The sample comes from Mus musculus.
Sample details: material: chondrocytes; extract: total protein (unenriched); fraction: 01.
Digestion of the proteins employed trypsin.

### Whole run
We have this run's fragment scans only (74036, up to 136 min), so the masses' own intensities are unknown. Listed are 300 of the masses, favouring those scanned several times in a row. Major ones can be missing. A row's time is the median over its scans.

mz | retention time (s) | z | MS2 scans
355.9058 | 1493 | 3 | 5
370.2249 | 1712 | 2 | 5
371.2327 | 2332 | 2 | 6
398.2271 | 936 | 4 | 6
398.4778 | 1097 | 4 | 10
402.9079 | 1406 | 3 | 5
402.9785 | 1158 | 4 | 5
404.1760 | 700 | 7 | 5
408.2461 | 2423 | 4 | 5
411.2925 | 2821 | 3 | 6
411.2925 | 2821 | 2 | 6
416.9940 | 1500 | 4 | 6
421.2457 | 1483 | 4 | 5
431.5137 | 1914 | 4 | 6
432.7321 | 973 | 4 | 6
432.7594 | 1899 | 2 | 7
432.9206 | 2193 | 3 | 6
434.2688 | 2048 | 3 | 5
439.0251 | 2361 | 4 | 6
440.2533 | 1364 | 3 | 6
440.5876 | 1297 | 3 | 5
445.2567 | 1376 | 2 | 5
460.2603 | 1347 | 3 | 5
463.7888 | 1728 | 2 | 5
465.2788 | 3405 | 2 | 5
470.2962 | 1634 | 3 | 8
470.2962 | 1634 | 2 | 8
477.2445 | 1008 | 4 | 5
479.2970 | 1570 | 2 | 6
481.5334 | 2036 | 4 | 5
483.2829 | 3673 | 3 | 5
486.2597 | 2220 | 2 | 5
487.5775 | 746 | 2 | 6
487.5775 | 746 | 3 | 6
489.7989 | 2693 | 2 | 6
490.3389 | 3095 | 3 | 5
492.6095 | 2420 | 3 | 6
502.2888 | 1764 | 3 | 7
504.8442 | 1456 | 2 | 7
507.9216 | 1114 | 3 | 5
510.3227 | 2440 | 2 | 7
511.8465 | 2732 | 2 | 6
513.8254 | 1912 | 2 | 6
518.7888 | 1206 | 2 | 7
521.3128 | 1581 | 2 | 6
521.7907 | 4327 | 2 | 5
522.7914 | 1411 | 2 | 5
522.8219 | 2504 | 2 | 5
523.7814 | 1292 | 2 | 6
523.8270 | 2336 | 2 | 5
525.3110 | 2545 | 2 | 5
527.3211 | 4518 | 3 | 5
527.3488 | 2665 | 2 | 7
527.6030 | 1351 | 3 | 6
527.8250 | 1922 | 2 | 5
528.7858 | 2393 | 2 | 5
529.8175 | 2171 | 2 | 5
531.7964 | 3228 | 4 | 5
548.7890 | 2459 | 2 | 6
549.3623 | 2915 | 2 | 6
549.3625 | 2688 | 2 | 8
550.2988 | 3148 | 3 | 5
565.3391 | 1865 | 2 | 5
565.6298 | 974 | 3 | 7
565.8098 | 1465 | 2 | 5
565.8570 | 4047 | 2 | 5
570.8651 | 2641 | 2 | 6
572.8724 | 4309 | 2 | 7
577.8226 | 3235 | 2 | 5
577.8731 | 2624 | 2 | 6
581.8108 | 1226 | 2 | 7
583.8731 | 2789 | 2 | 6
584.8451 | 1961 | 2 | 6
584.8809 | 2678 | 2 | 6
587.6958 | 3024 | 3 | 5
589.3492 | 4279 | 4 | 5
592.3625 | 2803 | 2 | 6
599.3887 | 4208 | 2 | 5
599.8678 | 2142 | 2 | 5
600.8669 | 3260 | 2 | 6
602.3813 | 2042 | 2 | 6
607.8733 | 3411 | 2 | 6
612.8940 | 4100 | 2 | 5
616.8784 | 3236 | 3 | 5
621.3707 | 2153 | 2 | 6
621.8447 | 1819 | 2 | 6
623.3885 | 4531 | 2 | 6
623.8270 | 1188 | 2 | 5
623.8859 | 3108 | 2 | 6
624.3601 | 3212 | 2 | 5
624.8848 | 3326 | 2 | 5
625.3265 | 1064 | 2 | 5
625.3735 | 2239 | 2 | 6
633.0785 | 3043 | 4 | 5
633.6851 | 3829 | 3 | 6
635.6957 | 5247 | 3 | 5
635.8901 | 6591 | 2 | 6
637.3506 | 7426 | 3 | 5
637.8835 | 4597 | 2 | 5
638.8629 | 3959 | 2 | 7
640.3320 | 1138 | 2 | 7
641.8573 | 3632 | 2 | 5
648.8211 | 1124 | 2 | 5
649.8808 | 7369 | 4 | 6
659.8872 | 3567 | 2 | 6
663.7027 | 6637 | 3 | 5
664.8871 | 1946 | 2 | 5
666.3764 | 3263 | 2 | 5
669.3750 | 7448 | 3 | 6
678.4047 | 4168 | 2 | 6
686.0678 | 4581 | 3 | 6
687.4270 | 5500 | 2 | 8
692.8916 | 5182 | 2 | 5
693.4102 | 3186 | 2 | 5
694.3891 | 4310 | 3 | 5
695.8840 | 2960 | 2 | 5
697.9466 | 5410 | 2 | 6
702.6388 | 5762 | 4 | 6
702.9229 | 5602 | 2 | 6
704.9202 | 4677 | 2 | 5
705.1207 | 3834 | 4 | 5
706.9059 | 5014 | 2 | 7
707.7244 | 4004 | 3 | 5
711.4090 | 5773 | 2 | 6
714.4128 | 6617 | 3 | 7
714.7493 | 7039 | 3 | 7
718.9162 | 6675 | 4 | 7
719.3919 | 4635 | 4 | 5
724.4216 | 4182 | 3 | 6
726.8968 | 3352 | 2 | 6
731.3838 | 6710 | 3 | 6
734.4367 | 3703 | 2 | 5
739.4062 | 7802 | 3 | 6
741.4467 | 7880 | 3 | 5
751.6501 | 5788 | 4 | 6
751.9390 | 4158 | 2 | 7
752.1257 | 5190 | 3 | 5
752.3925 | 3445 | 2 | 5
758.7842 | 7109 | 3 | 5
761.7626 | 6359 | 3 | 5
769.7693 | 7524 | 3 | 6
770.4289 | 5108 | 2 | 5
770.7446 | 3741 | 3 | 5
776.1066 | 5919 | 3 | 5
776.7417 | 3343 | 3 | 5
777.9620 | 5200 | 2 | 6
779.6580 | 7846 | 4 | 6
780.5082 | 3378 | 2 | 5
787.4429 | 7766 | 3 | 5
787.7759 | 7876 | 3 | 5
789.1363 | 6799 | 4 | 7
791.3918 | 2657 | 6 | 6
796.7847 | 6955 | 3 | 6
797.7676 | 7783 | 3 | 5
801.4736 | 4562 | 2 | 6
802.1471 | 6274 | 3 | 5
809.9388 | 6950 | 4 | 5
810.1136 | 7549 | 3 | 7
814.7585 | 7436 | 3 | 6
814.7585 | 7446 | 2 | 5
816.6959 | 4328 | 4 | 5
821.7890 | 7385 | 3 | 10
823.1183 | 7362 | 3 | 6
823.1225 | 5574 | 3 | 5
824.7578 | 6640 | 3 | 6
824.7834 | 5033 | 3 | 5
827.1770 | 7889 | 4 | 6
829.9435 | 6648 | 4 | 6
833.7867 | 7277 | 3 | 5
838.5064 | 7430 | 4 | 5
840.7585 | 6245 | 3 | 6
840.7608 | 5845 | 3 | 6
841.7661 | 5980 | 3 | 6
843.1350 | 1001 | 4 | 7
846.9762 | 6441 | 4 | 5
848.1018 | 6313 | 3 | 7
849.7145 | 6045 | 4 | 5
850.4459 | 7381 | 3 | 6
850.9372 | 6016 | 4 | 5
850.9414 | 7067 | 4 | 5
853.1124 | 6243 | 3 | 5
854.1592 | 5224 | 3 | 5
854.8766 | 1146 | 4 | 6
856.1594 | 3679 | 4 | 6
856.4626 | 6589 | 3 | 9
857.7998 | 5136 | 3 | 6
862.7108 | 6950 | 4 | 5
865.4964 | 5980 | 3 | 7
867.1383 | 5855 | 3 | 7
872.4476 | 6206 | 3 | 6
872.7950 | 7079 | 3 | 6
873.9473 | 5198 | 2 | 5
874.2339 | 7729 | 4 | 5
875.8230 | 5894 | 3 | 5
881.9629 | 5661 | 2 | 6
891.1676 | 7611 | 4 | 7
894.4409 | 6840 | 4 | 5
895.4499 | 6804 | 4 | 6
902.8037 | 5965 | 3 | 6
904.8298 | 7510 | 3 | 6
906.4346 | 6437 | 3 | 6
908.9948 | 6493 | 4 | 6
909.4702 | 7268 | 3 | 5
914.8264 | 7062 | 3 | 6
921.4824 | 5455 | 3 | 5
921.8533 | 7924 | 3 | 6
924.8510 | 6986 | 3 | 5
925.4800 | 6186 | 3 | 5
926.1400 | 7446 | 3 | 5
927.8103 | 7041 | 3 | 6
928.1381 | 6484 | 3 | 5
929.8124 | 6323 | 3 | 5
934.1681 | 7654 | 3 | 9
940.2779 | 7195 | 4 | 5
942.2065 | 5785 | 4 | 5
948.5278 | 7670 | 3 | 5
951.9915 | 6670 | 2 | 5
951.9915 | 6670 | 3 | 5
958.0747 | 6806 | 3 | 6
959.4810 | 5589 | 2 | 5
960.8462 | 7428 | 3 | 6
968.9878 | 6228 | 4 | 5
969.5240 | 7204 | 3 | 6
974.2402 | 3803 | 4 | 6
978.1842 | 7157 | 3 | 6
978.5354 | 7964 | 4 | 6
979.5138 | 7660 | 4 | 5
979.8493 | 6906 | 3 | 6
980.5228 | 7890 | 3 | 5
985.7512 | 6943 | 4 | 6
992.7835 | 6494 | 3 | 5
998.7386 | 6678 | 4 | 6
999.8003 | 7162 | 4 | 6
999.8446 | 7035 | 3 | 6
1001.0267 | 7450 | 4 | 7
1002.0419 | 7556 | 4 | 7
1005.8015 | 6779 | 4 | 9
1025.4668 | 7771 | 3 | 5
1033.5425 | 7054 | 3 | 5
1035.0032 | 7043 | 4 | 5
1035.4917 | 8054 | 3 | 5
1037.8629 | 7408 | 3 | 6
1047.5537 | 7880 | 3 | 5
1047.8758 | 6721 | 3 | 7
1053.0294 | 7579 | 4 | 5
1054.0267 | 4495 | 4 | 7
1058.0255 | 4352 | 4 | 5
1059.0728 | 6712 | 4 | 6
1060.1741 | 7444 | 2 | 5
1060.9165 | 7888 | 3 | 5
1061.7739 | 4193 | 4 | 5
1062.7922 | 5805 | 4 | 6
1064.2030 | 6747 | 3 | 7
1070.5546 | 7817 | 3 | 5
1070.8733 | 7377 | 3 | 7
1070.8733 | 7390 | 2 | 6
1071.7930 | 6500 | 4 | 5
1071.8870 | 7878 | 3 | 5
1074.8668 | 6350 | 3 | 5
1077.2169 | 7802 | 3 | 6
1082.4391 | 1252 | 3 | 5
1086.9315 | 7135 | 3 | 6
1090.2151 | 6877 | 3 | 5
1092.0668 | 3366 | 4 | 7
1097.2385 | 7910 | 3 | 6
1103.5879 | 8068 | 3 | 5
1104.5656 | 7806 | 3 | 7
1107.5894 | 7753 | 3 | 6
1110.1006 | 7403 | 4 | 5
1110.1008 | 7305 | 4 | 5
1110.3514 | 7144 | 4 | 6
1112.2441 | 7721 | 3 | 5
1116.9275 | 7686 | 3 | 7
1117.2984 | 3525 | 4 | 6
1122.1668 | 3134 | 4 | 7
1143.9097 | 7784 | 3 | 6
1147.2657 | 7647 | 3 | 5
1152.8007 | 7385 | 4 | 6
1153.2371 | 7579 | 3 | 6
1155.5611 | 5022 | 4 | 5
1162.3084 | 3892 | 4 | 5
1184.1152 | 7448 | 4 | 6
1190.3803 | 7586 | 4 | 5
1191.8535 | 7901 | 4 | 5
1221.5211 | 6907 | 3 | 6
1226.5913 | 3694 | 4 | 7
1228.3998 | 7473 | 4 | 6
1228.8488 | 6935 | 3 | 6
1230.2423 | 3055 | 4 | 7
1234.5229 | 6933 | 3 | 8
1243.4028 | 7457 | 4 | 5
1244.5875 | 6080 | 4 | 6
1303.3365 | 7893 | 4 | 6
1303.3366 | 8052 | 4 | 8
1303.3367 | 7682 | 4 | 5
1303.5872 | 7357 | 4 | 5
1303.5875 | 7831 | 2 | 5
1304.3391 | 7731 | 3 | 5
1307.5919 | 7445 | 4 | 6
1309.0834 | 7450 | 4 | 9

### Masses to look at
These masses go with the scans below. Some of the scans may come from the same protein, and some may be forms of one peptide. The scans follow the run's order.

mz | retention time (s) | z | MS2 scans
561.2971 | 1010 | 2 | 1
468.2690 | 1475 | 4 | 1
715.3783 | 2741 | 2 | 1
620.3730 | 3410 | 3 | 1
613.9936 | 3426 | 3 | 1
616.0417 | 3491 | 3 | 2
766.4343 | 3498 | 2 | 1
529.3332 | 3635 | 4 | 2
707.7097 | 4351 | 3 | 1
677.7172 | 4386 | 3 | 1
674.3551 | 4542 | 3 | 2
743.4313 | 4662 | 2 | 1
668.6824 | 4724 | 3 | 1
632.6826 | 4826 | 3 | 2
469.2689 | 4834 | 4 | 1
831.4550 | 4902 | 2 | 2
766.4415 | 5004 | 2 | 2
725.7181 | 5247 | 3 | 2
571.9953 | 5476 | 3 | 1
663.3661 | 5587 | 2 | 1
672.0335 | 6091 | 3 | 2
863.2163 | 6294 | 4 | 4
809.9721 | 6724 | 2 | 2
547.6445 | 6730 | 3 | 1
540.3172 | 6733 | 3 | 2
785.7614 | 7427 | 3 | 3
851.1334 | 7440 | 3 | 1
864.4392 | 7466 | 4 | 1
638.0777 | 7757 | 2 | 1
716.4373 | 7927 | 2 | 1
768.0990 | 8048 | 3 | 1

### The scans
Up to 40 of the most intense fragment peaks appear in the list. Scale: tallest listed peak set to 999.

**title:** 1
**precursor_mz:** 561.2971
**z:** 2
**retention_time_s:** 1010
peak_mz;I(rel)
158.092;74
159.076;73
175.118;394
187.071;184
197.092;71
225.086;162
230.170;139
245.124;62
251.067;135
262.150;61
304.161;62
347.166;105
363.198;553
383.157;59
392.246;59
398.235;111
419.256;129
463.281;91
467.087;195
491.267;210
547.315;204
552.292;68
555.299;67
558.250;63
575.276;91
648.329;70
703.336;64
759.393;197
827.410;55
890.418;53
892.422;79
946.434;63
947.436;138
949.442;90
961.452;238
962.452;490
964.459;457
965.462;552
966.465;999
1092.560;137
Top candidate: (+304.21)-NQPDTSR (confidence 0.99)
Protein: Pericentriolar material 1 protein (Pcm1, Q9R0L6)
Fragment ions:
363.198 → y3
175.118 → y1
547.315 → b2
759.393 → b4
419.256 → b1
575.276 → y5
158.092 → y1-NH3
552.292 → precursor-H2O^2
703.336 → y6
558.250 → y5-NH3
245.124 → y2-NH3
262.150 → y2

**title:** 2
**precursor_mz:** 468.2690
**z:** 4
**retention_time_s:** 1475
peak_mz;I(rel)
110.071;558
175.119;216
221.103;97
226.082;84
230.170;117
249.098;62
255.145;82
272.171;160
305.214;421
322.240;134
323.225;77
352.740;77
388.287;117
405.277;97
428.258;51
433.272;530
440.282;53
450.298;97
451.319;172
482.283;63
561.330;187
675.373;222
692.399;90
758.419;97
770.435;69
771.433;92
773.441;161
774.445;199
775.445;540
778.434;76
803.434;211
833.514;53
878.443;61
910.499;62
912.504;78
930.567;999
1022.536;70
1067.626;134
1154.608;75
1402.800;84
Top candidate: (+304.21)-QQNQHPEK(+304.21)PR (confidence 0.99)
Protein: Pericentriolar material 1 protein (Pcm1, Q9R0L6)
Fragment ions:
930.567 → y5
110.071 → imm H
433.272 → b1
305.214 → whole tag
675.373 → b3
175.119 → y1
803.434 → b4
561.330 → b2
272.171 → y2
1067.626 → y6
405.277 → a1
255.145 → y2-NH3
352.740 → y3^2
833.514 → y4

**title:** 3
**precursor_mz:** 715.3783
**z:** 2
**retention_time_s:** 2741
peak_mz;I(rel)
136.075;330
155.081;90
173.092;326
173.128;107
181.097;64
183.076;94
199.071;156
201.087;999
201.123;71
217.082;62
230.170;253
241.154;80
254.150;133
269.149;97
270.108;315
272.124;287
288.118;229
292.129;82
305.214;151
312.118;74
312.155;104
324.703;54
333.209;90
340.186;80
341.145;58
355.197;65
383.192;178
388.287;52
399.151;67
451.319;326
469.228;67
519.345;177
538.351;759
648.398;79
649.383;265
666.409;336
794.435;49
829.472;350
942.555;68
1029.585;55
Top candidate: AEAESLYQSK(+304.21) (confidence 0.99)
Protein: Keratin, type II cytoskeletal 1 (KRT1, P04264, Homo sapiens) (or a close relative), a common contaminant
Fragment ions:
201.087 → b2
538.351 → y2
829.472 → y4
666.409 → y3
136.075 → imm Y
173.092 → a2
451.319 → y1
270.108 → internal-AES-H2O
272.124 → b3
649.383 → y3-NH3
288.118 → internal-AES
199.071 → internal-ES-H2O
305.214 → whole tag
173.128 → internal-SL-CO
183.076 → b2-H2O
292.129 → internal-YQ
648.398 → y3-H2O
201.123 → internal-SL
942.555 → y5
217.082 → internal-ES
1029.585 → y6

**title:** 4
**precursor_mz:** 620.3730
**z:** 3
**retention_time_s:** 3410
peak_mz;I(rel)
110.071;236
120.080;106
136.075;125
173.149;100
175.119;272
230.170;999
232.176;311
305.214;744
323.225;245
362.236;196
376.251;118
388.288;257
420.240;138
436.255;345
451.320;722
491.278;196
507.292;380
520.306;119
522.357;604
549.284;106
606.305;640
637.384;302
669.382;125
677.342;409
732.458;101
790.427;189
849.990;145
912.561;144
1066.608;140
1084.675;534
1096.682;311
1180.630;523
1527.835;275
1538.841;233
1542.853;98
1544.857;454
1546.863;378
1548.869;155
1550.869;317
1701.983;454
Top candidate: (+304.21)-GEN(+0.98)ALK(+304.21)DAK(+304.21) (confidence 0.99)
Protein: Keratin, type II cytoskeletal 1 (KRT1, P04264, Homo sapiens) (or a close relative), a common contaminant
Fragment ions:
305.214 → whole tag
451.320 → y1
606.305 → b3
522.357 → y2
677.342 → b4
637.384 → y3
491.278 → b2
362.236 → b1
790.427 → b5
669.382 → b7^2
732.458 → internal-N(+0.98)ALK(+304.21)

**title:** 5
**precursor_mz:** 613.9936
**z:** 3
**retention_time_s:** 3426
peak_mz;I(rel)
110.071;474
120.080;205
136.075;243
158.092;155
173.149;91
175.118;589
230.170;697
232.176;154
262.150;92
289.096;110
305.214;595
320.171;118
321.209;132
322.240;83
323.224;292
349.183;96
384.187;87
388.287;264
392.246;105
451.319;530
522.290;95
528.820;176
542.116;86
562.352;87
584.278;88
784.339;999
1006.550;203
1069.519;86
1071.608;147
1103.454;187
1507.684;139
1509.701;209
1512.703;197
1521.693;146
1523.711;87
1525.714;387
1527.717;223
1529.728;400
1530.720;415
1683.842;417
Top candidate: (+304.21)-K(+304.21)GFDC(+57.02)QFSSR (confidence 0.99)
Protein: Alpha-mannosidase 2 (Man2a1, P27046)
Fragment ions:
784.339 → y6
305.214 → whole tag
175.118 → y1
120.080 → imm F
1103.454 → y9
528.820 → b4^2
158.092 → y1-NH3
349.183 → y3
262.150 → y2

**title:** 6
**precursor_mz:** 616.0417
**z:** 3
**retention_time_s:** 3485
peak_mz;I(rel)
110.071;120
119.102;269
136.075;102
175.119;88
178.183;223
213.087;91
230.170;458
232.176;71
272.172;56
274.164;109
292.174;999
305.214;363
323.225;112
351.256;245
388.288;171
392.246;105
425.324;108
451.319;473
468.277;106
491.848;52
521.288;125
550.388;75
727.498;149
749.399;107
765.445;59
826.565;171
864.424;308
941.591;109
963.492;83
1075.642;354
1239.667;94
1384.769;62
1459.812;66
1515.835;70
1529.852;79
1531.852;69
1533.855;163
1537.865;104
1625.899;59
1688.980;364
Top candidate: (+304.21)-SEIDN(+0.98)VK(+304.21)K(+304.21) (confidence 0.99)
Protein: Keratin, type II cytoskeletal 1 (KRT1, P04264, Homo sapiens) (or a close relative), a common contaminant
Fragment ions:
451.319 → y1
305.214 → whole tag
864.424 → b5
521.288 → b2
749.399 → b4
392.246 → b1
963.492 → b6
491.848 → y3^2

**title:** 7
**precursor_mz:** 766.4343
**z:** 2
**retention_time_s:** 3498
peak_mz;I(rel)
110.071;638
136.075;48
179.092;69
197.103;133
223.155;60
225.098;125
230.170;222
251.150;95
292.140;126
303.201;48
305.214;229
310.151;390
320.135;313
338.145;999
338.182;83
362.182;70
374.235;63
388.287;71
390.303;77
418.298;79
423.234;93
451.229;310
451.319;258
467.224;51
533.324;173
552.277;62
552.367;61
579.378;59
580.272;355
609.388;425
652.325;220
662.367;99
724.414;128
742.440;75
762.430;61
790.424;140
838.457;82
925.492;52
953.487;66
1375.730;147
Top candidate: (+304.21)-LDEQYQK(+304.21) (confidence 0.99)
Protein: Prefoldin subunit 3 (Vbp1, P61759)
Fragment ions:
451.319 → y1
305.214 → whole tag
533.324 → b2
790.424 → b4
662.367 → b3
418.298 → b1
390.303 → a1
742.440 → y3
953.487 → b5
762.430 → a4
579.378 → y2
925.492 → a5
136.075 → imm Y

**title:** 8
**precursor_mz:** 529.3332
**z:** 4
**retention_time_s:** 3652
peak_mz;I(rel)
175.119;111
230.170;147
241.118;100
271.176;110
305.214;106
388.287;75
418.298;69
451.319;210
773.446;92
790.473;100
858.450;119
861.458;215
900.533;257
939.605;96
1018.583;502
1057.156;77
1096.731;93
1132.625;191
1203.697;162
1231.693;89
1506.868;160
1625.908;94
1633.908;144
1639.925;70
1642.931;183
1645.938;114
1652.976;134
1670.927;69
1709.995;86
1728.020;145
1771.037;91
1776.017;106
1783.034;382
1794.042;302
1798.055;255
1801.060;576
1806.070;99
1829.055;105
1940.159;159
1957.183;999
Compared with scan 6, this peptide measures about 268.20 Da heavier. Shared peaks include that scan's y1. Moved by the same mass: scan 6's b5 to 1132.625 (b7 here), b6 to 1231.693 (b8 here).
Top candidate: (+304.21)-LRSEIDNVK(+304.21)K(+304.21) (confidence 0.99)
Protein: Keratin, type II cytoskeletal 1 (KRT1, P04264, Homo sapiens) (or a close relative), a common contaminant
Fragment ions:
1018.583 → b6
451.319 → y1
1132.625 → b7
1203.697 → a8
305.214 → whole tag
790.473 → b4
1096.731 → y4
773.446 → b4-NH3
1231.693 → b8
418.298 → b1

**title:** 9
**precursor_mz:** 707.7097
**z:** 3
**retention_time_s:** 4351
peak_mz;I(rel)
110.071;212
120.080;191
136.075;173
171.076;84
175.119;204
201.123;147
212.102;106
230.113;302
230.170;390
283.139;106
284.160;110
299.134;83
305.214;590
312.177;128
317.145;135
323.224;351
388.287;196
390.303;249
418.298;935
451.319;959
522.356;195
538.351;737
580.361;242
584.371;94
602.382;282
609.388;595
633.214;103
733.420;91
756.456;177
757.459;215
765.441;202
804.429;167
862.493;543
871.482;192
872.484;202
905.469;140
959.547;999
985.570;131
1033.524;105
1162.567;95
Top candidate: (+304.21)-LPSMGDQEPPGQEK(+304.21) (confidence 0.99)
Protein: Cystine/glutamate transporter (Slc7a11, Q9WTR6)
Fragment ions:
959.547 → y6
451.319 → y1
418.298 → b1
305.214 → whole tag
862.493 → y5
602.382 → b3
390.303 → a1
580.361 → y2
765.441 → y4
905.469 → b6
283.139 → internal-PGQ
1033.524 → b7
1162.567 → b8
584.371 → b3-H2O
733.420 → b4

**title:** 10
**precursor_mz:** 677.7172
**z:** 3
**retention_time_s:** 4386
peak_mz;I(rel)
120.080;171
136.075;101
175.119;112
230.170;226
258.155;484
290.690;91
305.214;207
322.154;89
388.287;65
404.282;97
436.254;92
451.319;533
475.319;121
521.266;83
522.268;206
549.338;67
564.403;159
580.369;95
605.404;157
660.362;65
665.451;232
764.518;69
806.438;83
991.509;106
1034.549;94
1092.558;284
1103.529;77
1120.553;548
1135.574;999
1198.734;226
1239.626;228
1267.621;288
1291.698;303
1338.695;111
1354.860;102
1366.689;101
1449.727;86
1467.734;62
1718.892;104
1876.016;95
Top candidate: (+304.21)-RTN(+0.98)AENEFVTIK(+304.21) (confidence 0.85); (+304.21)-RTNAEN(+0.98)EFVTIK(+304.21) (confidence 0.10)
Protein: Keratin, type II cytoskeletal 1 (KRT1, P04264, Homo sapiens) (or a close relative), a common contaminant
Fragment ions for the first candidate:
1120.553 → b7
451.319 → y1
1267.621 → b8
1092.558 → a7
665.451 → y3
1239.626 → a8
305.214 → whole tag
120.080 → imm F
564.403 → y2
1338.695 → a9
991.509 → b6
1366.689 → b9
1449.727 → b10-H2O
1103.529 → b7-NH3
764.518 → y4
660.362 → b3-NH3
1467.734 → b10

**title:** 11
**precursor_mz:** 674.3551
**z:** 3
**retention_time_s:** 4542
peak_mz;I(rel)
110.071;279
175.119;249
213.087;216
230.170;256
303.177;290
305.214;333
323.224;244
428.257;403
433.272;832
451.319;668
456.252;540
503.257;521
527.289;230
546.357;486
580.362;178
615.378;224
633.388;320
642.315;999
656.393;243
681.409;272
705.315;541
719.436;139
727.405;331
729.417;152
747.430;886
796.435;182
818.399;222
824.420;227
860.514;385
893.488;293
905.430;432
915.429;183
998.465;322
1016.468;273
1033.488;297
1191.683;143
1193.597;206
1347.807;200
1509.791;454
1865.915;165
Top candidate: (+304.21)-QISNLQQSISDAEQR (confidence 0.99)
Protein: Keratin, type II cytoskeletal 1 (KRT1, P04264, Homo sapiens) (or a close relative), a common contaminant
Fragment ions:
747.430 → b4
433.272 → b1
705.315 → y6
503.257 → y4
546.357 → b2
905.430 → y8
860.514 → b5
305.214 → whole tag
633.388 → b3
1033.488 → y9
303.177 → y2
1016.468 → y9-NH3
175.119 → y1
615.378 → b3-H2O
818.399 → y7
729.417 → b4-H2O
719.436 → a4

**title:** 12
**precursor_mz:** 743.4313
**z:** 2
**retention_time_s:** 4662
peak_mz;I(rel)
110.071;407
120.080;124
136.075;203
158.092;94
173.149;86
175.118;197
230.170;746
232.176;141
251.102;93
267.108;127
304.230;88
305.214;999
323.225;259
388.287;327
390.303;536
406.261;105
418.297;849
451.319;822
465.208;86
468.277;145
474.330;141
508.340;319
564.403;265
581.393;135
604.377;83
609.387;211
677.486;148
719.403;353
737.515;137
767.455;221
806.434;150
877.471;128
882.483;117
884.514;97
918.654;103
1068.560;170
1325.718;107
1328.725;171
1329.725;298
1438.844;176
Top candidate: (+304.21)-IWDSATGK(+304.21) (confidence 0.99)
Protein: Apoptotic protease-activating factor 1 (Apaf1, O88879)
Fragment ions:
305.214 → whole tag
418.297 → b1
451.319 → y1
390.303 → a1
719.403 → b3
508.340 → y2
767.455 → y5
609.387 → y3
1068.560 → y7
806.434 → b4
877.471 → b5
882.483 → y6
604.377 → b2

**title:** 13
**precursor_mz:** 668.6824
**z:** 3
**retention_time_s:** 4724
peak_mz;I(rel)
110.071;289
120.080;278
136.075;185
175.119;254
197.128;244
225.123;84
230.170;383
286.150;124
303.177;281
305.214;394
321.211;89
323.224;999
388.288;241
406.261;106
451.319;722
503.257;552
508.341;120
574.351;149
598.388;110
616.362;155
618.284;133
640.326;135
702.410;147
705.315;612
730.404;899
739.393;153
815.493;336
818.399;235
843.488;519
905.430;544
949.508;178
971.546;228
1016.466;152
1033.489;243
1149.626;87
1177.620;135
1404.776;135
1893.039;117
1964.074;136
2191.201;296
Relative to scan 11, the neutral mass is about 17.02 Da lighter. Shared peaks include scan 11's y1, y2, y4, y6, y7, y8 and y9. Shifted by that mass: scan 11's b3 to 616.362, b4 to 730.404, b5 to 843.488.
Top candidate: (+304.21)-Q(-17.03)ISNLQQSISDAEQR (confidence 0.55); (+304.21)-QISN(-17.03)LQQSISDAEQR (confidence 0.15); none of these (confidence 0.30)
Protein: Keratin, type II cytoskeletal 1 (KRT1, P04264, Homo sapiens) (or a close relative), a common contaminant, if the peptide is right
Fragment ions for the first candidate:
730.404 → b4
705.315 → y6
503.257 → y4
905.430 → y8
843.488 → b5
305.214 → whole tag
815.493 → a5
303.177 → y2
175.119 → y1
1033.489 → y9
818.399 → y7
971.546 → b6
616.362 → b3
1016.466 → y9-NH3
702.410 → a4
618.284 → y5
286.150 → y2-NH3

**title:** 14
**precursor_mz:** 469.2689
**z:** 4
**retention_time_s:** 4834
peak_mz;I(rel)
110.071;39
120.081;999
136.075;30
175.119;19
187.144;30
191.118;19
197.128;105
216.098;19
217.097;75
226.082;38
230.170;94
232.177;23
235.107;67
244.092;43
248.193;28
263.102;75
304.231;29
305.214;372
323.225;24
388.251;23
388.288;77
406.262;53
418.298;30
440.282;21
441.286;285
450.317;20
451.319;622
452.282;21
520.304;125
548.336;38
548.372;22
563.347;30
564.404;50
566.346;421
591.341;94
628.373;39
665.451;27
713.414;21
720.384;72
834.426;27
Against scan 10, the neutral mass is about 157.08 Da lighter. Recurring here: scan 10's y1, y2 and y3. Shifted by that mass: that scan's b6 to 834.426 (b5 here).
Top candidate: (+304.21)-TNAENEFVTIK(+304.21) (confidence 0.99)
Protein: Keratin, type II cytoskeletal 1 (KRT1, P04264, Homo sapiens) (or a close relative), a common contaminant
Fragment ions:
120.081 → imm F
451.319 → y1
305.214 → whole tag
520.304 → b2
591.341 → b3
720.384 → b4
406.262 → b1
564.404 → y2
244.092 → internal-EN
226.082 → internal-EN-H2O
563.347 → a3
665.451 → y3
834.426 → b5
216.098 → internal-EN-CO

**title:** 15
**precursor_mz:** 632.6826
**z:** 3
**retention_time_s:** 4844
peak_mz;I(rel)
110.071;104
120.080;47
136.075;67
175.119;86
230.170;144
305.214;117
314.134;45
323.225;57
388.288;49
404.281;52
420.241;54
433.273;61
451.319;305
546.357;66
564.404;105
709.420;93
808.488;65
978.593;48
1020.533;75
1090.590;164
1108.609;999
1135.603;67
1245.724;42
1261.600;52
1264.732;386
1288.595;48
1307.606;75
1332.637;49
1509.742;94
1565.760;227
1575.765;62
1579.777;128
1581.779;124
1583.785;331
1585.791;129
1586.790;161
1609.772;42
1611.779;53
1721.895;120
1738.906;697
Top candidate: unknown

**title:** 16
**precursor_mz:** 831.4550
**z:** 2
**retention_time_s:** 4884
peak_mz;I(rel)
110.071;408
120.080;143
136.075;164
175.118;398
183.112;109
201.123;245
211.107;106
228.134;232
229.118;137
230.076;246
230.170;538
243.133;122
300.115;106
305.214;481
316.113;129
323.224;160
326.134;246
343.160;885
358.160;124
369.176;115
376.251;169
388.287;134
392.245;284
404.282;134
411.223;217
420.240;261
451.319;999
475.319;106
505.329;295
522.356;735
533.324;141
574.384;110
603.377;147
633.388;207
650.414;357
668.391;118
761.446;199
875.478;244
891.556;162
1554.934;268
Top candidate: LNDLEDALQQAK(+304.21) (confidence 0.99)
Protein: Keratin, type II cytoskeletal 1 (KRT1, P04264, Homo sapiens) (or a close relative), a common contaminant
Fragment ions:
451.319 → y1
343.160 → b3
522.356 → y2
305.214 → whole tag
650.414 → y3
505.329 → y2-NH3
230.076 → internal-ND
326.134 → b3-NH3
201.123 → internal-DL-CO
228.134 → b2
633.388 → y3-NH3
761.446 → y4-NH3
891.556 → y5
229.118 → internal-DL
316.113 → internal-EDA
358.160 → internal-DLE
243.133 → internal-LE
211.107 → b2-NH3

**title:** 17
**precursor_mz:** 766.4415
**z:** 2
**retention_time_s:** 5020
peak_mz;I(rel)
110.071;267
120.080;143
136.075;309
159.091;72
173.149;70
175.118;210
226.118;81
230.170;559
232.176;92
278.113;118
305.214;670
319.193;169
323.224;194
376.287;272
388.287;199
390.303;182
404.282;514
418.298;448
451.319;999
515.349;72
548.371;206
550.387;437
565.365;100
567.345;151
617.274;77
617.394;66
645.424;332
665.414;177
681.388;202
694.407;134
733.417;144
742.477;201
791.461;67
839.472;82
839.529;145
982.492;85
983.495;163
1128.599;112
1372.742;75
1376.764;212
Top candidate: (+304.21)-VYNWDVK(+304.21) (confidence 0.99)
Protein: Prefoldin subunit 3 (Vbp1, P61759)
Fragment ions:
451.319 → y1
305.214 → whole tag
404.282 → b1
550.387 → y2
136.075 → imm Y
376.287 → a1
681.388 → b3
665.414 → y3
567.345 → b2
1128.599 → y6
982.492 → b5
159.091 → imm W

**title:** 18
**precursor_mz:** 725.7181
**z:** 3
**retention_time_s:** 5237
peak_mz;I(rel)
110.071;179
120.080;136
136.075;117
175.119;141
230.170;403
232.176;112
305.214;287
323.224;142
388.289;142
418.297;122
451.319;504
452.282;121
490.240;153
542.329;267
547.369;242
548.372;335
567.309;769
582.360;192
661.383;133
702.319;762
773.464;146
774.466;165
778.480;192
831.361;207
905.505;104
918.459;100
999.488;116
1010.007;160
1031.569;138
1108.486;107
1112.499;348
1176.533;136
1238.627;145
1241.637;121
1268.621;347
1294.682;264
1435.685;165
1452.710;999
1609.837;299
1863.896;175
Top candidate: (+304.21)-FDPDRFADEPVMK(+304.21) (confidence 0.99)
Protein: Cytochrome P450 20A1 (Cyp20a1, Q8BKE6)
Fragment ions:
567.309 → b2
702.319 → internal-PDRFAD
451.319 → y1
1268.621 → b8
305.214 → whole tag
778.480 → y4
582.360 → y2
490.240 → internal-DRFA
120.080 → imm F
452.282 → b1
918.459 → b5-NH3

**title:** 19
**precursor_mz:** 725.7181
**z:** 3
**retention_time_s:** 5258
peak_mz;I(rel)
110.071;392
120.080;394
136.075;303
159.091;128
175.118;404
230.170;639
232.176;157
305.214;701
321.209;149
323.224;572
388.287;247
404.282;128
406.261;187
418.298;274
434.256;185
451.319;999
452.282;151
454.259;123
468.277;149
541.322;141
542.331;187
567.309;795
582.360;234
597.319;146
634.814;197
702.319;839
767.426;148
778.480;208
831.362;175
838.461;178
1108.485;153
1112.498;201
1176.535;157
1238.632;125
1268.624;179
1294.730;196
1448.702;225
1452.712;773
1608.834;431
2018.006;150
Same precursor as scan 18 and at about the same time. Recurring here: scan 18's b1, b2, b8, y1, y2 and y4.
Top candidate: (+304.21)-FDPDRFADEPVMK(+304.21) (confidence 0.99)
Protein: Cytochrome P450 20A1 (Cyp20a1, Q8BKE6)
Fragment ions:
451.319 → y1
702.319 → internal-PDRFAD
567.309 → b2
305.214 → whole tag
1608.834 → y11
120.080 → imm F
582.360 → y2
778.480 → y4
634.814 → b8^2
1268.624 → b8
452.282 → b1

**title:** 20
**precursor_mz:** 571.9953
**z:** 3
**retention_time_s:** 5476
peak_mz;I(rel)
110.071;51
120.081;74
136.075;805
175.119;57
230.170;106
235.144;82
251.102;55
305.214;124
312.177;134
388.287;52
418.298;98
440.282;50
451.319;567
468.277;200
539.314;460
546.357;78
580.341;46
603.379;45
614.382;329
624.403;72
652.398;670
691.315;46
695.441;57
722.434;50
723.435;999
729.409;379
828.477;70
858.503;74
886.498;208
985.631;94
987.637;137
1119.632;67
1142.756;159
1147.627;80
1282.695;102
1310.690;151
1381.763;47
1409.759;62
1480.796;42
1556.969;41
Top candidate: (+304.21)-YALAYVDYK(+304.21) (confidence 0.99)
Protein: Mitochondrial import receptor subunit TOM34 (Tomm34, Q9CYG7)
Fragment ions:
723.435 → b4
136.075 → imm Y
652.398 → b3
451.319 → y1
539.314 → b2
729.409 → y3
614.382 → y2
886.498 → b5
468.277 → b1
305.214 → whole tag
858.503 → a5
624.403 → a3
828.477 → y4
695.441 → a4
440.282 → a1

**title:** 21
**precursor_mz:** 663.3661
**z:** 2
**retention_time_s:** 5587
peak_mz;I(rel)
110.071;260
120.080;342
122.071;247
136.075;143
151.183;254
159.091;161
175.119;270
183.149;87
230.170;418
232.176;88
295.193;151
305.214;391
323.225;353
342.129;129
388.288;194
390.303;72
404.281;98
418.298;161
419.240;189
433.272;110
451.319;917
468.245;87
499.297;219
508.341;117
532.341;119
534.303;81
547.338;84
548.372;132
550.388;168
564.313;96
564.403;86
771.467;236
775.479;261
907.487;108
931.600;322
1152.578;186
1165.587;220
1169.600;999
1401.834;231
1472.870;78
Top candidate: (+304.21)-QMLTELMR (confidence 0.90)
Protein: Pericentriolar material 1 protein (Pcm1, Q9R0L6)
Fragment ions:
305.214 → whole tag
175.119 → y1
419.240 → y3
433.272 → b1
907.487 → b5
564.313 → b2

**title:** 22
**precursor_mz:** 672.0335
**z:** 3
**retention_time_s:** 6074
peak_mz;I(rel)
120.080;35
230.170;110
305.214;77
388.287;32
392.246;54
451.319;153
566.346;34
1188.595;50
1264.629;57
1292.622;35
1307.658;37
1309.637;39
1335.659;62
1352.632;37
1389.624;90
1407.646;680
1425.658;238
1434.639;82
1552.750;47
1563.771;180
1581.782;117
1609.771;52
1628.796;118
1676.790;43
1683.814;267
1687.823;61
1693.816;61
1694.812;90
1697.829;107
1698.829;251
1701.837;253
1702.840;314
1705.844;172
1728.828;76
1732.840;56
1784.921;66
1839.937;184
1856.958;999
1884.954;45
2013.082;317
Top candidate: unknown

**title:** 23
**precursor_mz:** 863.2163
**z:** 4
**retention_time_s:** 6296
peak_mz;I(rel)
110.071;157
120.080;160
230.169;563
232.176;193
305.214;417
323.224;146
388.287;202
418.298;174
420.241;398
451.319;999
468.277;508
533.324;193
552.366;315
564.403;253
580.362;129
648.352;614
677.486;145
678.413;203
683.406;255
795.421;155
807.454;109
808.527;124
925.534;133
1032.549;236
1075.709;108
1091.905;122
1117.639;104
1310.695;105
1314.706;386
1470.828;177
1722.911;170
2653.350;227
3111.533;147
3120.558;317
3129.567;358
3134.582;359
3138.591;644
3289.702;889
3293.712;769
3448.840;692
Top candidate: (+304.21)-DIDFLK(+304.21)EEEHDRFLEEIMTK(+304.21) (confidence 0.99)
Protein: Inosine-5'-monophosphate dehydrogenase 2 (Impdh2, P24547)
Fragment ions:
451.319 → y1
648.352 → b3
305.214 → whole tag
420.241 → b1
552.366 → y2
683.406 → y3
533.324 → b2
1470.828 → y9
1722.911 → y11
120.080 → imm F
110.071 → imm H
795.421 → b4
925.534 → y5

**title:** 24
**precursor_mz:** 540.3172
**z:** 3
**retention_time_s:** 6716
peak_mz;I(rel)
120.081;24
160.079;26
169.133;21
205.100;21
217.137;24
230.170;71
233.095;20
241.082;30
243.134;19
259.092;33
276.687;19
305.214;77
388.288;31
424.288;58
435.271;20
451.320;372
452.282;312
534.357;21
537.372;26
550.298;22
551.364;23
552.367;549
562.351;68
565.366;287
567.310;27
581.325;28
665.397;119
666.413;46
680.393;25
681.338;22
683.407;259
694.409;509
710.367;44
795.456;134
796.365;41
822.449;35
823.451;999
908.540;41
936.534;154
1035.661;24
Relative to scan 23, the neutral mass is about 1830.91 Da lighter. Recurring here: scan 23's y1, y2 and y3.
Top candidate: (+304.21)-FLEEIMTK(+304.21) (confidence 0.99)
Protein: Inosine-5'-monophosphate dehydrogenase 2 (Impdh2, P24547)
Fragment ions:
823.451 → b4
552.367 → y2
694.409 → b3
451.320 → y1
452.282 → b1
565.366 → b2
683.407 → y3
936.534 → b5
795.456 → a4
665.397 → y3-H2O
305.214 → whole tag
424.288 → a1
666.413 → a3
908.540 → a5
259.092 → internal-EE
241.082 → internal-EE-H2O
537.372 → a2
120.081 → imm F
205.100 → internal-MT-CO
534.357 → y2-H2O
233.095 → internal-MT
243.134 → internal-LE
276.687 → y2^2

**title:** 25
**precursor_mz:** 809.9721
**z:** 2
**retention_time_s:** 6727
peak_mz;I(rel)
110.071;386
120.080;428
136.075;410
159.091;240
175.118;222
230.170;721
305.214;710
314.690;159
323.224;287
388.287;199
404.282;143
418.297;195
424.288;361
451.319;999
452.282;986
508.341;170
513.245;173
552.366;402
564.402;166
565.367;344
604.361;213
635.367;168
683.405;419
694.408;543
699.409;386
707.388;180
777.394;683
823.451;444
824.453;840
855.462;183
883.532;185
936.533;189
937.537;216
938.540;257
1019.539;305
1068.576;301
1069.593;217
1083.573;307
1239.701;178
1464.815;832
The same neutral mass as scan 24, at another charge and at about the same time. Shared peaks include that scan's b1, b2, b3, b4, b5, y1, y2 and y3.
Top candidate: (+304.21)-FLEEIMTK(+304.21) (confidence 0.99)
Protein: Inosine-5'-monophosphate dehydrogenase 2 (Impdh2, P24547)
Fragment ions:
451.319 → y1
452.282 → b1
305.214 → whole tag
694.408 → b3
823.451 → b4
120.080 → imm F
683.405 → y3
552.366 → y2
424.288 → a1
565.367 → b2
938.540 → b5 13C2
937.537 → b5 13C
936.533 → b5

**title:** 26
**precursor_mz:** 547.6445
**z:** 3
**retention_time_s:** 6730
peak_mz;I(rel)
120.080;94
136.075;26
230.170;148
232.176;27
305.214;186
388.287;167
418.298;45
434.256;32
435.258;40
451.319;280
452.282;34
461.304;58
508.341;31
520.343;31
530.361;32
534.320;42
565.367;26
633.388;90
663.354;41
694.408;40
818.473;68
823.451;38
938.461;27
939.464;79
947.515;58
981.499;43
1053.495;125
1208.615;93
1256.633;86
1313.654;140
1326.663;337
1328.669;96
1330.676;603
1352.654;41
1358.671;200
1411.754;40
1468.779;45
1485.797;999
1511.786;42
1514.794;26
Top candidate: no confident match

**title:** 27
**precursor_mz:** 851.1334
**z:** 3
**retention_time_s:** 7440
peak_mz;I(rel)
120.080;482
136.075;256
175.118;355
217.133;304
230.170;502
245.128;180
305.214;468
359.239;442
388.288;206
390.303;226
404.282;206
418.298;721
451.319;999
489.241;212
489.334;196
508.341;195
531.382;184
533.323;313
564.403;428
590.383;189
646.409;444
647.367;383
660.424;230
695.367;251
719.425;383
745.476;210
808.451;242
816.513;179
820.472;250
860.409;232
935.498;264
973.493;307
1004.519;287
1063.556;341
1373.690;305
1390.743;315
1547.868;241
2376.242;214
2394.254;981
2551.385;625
Top candidate: (+304.21)-LNDLEDALQ(+0.98)QAK(+304.21)EDLAR (confidence 0.45); (+304.21)-LNDLEDALQQ(+0.98)AK(+304.21)EDLAR (confidence 0.30); none of these (confidence 0.25)
Protein: Keratin, type II cytoskeletal 1 (KRT1, P04264, Homo sapiens) (or a close relative), a common contaminant, if the peptide is right
Fragment ions for the first candidate:
418.298 → b1
2551.385 → precursor
305.214 → whole tag
359.239 → y3
647.367 → b3
175.118 → y1
1004.519 → b6
1547.868 → y11
390.303 → a1

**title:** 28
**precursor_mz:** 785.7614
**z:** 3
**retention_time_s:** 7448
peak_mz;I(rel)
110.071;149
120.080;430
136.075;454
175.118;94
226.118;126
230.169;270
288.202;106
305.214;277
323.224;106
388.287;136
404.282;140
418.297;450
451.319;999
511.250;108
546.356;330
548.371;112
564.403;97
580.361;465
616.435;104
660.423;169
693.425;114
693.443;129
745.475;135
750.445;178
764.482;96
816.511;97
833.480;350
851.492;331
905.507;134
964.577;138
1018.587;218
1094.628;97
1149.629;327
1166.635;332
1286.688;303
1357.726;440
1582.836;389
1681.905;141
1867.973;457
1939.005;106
Top candidate: (+304.21)-IQFGTLSDYFDALEK(+304.21) (confidence 0.99)
Protein: Alpha-mannosidase 2 (Man2a1, P27046)
Fragment ions:
451.319 → y1
580.361 → y2
136.075 → imm Y
418.297 → b1
120.080 → imm F
833.480 → b5-H2O
1166.635 → b8
851.492 → b5
546.356 → b2
305.214 → whole tag
750.445 → b4
964.577 → b6
693.443 → y3
693.425 → b3
764.482 → y4

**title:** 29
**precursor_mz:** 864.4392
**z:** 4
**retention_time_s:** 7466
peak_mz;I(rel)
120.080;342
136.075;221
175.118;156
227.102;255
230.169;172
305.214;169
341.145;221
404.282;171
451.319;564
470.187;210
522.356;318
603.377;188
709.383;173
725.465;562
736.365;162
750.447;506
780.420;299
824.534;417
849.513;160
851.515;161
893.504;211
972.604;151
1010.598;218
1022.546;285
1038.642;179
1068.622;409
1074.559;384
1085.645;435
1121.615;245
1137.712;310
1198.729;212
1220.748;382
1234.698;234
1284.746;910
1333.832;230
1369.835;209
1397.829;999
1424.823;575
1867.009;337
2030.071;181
Top candidate: (+304.21)-FQEAELLVDSSLEYYSFYDDRQK(+304.21) selected as M+1 (confidence 0.60); (+304.21)-EAFLGAEVLPFIC(+57.02)SAEQSASEPERQQTR (confidence 0.05); none of these (confidence 0.35)
Protein: General transcription factor IIIC, polypeptide 3 (Gtf3c3, Q3TMP1), if the peptide is right
Fragment ions for the first candidate:
451.319 → y1
120.080 → imm F
780.420 → b4
1022.546 → b6
1234.698 → b8
136.075 → imm Y
709.383 → b3
305.214 → whole tag

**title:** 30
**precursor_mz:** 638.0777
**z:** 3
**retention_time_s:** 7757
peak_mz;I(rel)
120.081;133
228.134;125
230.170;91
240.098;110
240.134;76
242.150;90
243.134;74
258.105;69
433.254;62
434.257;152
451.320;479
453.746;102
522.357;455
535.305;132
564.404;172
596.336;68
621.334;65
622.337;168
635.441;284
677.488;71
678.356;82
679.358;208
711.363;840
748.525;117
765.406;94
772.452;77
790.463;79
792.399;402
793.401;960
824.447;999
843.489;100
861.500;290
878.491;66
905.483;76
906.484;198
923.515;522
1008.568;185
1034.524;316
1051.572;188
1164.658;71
Top candidate: (+304.21)-IIGDSAFLLILK(+304.21) selected as M+1 (confidence 0.99)
Protein: Alpha-mannosidase 2 (Man2a1, P27046)
Fragment ions:
451.320 → y1
861.500 → b6
1008.568 → b7
564.404 → y2
120.081 → imm F
843.489 → b6-H2O
790.463 → b5
772.452 → b5-H2O
677.488 → y3

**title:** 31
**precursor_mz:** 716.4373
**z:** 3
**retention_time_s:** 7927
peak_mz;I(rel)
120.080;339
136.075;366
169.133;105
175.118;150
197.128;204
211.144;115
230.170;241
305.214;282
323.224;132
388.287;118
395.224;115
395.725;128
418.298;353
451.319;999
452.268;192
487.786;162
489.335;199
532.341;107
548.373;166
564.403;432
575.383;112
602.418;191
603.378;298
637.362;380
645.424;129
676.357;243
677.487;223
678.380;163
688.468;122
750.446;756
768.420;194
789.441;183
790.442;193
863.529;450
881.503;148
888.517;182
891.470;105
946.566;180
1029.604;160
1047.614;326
Top candidate: (+304.21)-FNALITTYEILLK(+304.21) (confidence 0.99)
Protein: Chromodomain-helicase-DNA-binding protein 2 (Chd2, E9PZM4)
Fragment ions:
451.319 → y1
750.446 → b4
863.529 → b5
564.403 → y2
637.362 → b3
136.075 → imm Y
120.080 → imm F
1047.614 → b7-H2O
305.214 → whole tag
677.487 → y3
946.566 → b6-H2O

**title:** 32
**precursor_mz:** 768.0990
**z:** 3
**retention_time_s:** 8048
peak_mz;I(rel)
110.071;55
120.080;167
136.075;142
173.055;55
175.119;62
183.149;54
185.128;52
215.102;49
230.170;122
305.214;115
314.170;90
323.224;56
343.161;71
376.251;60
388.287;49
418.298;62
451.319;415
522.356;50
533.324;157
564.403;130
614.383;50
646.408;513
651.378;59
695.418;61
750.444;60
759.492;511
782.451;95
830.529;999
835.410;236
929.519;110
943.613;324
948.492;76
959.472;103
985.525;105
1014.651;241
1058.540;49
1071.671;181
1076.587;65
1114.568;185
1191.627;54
Top candidate: (+304.21)-LDLLALAGVDVVVLDSSQGN (confidence 0.90)
Protein: Inosine-5'-monophosphate dehydrogenase 2 (Impdh2, P24547)
Fragment ions:
830.529 → b5
646.408 → b3
759.492 → b4
943.613 → b6
1014.651 → b7
1071.671 → b8
533.324 → b2
305.214 → whole tag
314.170 → internal-VDV
343.161 → internal-AGVD
418.298 → b1
173.055 → y2-NH3
185.128 → internal-LA
215.102 → internal-VD

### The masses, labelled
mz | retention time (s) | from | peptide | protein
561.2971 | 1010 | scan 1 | (+304.21)-NQPDTSR | Pcm1
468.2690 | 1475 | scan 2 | (+304.21)-QQNQHPEK(+304.21)PR | Pcm1
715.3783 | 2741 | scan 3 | AEAESLYQSK(+304.21) | KRT1 of Homo sapiens (or a close relative), a contaminant
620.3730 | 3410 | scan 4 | (+304.21)-GEN(+0.98)ALK(+304.21)DAK(+304.21) | KRT1 of Homo sapiens (or a close relative), a contaminant
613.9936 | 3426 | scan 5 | (+304.21)-K(+304.21)GFDC(+57.02)QFSSR | Man2a1
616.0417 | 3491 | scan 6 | (+304.21)-SEIDN(+0.98)VK(+304.21)K(+304.21) | KRT1 of Homo sapiens (or a close relative), a contaminant
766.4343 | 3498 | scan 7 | (+304.21)-LDEQYQK(+304.21) | Vbp1
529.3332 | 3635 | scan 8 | (+304.21)-LRSEIDNVK(+304.21)K(+304.21) | KRT1 of Homo sapiens (or a close relative), a contaminant
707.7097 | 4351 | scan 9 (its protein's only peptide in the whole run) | (+304.21)-LPSMGDQEPPGQEK(+304.21) | Slc7a11 (rests on one peptide)
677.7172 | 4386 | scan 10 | (+304.21)-RTN(+0.98)AENEFVTIK(+304.21) (site uncertain) | KRT1 of Homo sapiens (or a close relative), a contaminant
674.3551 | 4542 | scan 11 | (+304.21)-QISNLQQSISDAEQR | KRT1 of Homo sapiens (or a close relative), a contaminant
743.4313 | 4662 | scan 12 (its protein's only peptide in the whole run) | (+304.21)-IWDSATGK(+304.21) | Apaf1 (rests on one peptide)
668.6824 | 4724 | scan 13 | (+304.21)-Q(-17.03)ISNLQQSISDAEQR (uncertain) | KRT1 of Homo sapiens (or a close relative), a contaminant, if the peptide is right
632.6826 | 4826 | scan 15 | unlabelled | -
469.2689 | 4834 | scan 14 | (+304.21)-TNAENEFVTIK(+304.21) | KRT1 of Homo sapiens (or a close relative), a contaminant
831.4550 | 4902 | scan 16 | LNDLEDALQQAK(+304.21) | KRT1 of Homo sapiens (or a close relative), a contaminant
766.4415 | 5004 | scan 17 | (+304.21)-VYNWDVK(+304.21) | Vbp1
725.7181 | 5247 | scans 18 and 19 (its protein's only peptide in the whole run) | (+304.21)-FDPDRFADEPVMK(+304.21) | Cyp20a1 (rests on one peptide)
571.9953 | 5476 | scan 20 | (+304.21)-YALAYVDYK(+304.21) | Tomm34
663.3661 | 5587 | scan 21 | (+304.21)-QMLTELMR | Pcm1
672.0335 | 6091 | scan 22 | unlabelled | -
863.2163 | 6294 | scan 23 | (+304.21)-DIDFLK(+304.21)EEEHDRFLEEIMTK(+304.21) | Impdh2
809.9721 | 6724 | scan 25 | (+304.21)-FLEEIMTK(+304.21) | Impdh2
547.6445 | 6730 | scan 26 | unlabelled | -
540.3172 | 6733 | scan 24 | (+304.21)-FLEEIMTK(+304.21) | Impdh2
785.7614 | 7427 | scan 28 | (+304.21)-IQFGTLSDYFDALEK(+304.21) | Man2a1
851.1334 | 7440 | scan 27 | (+304.21)-LNDLEDALQ(+0.98)QAK(+304.21)EDLAR (only a guess) | KRT1 of Homo sapiens (or a close relative), a contaminant, if the peptide is right
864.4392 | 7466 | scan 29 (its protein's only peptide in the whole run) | (+304.21)-FQEAELLVDSSLEYYSFYDDRQK(+304.21) selected as M+1 (uncertain) | Gtf3c3, if the peptide is right (rests on one peptide)
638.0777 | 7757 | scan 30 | (+304.21)-IIGDSAFLLILK(+304.21) selected as M+1 | Man2a1
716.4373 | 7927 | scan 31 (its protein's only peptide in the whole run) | (+304.21)-FNALITTYEILLK(+304.21) | Chd2 (rests on one peptide)
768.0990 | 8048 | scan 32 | (+304.21)-LDLLALAGVDVVVLDSSQGN | Impdh2

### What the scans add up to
- Scans 1, 2 and 21: 3 peptides of Pericentriolar material 1 protein (Pcm1, Q9R0L6). These scans cover residues 1074-1091 and 1239-1245 of its 2025 residues.
- Scans 3, 4, 6, 8, 10, 11, 14 and 16: 8 peptides of Keratin, type II cytoskeletal 1 (KRT1, P04264, Homo sapiens), a common contaminant. These scans cover residues 277-288, 367-376, 408-441 and 444-455 of its 644 residues. Scans 13 and 27 may belong here too.
- Scans 5, 28 and 30: 3 peptides of Alpha-mannosidase 2 (Man2a1, P27046). These scans cover residues 458-472, 597-608 and 1077-1086 of its 1150 residues.
- Scans 7 and 17: 2 peptides of Prefoldin subunit 3 (Vbp1, P61759). These scans cover residues 52-58 and 178-184 of its 196 residues.
- Scans 23, 24, 25 and 32: 3 peptides of Inosine-5'-monophosphate dehydrogenase 2 (Impdh2, P24547). These scans cover residues 162-181 and 260-279 of its 514 residues.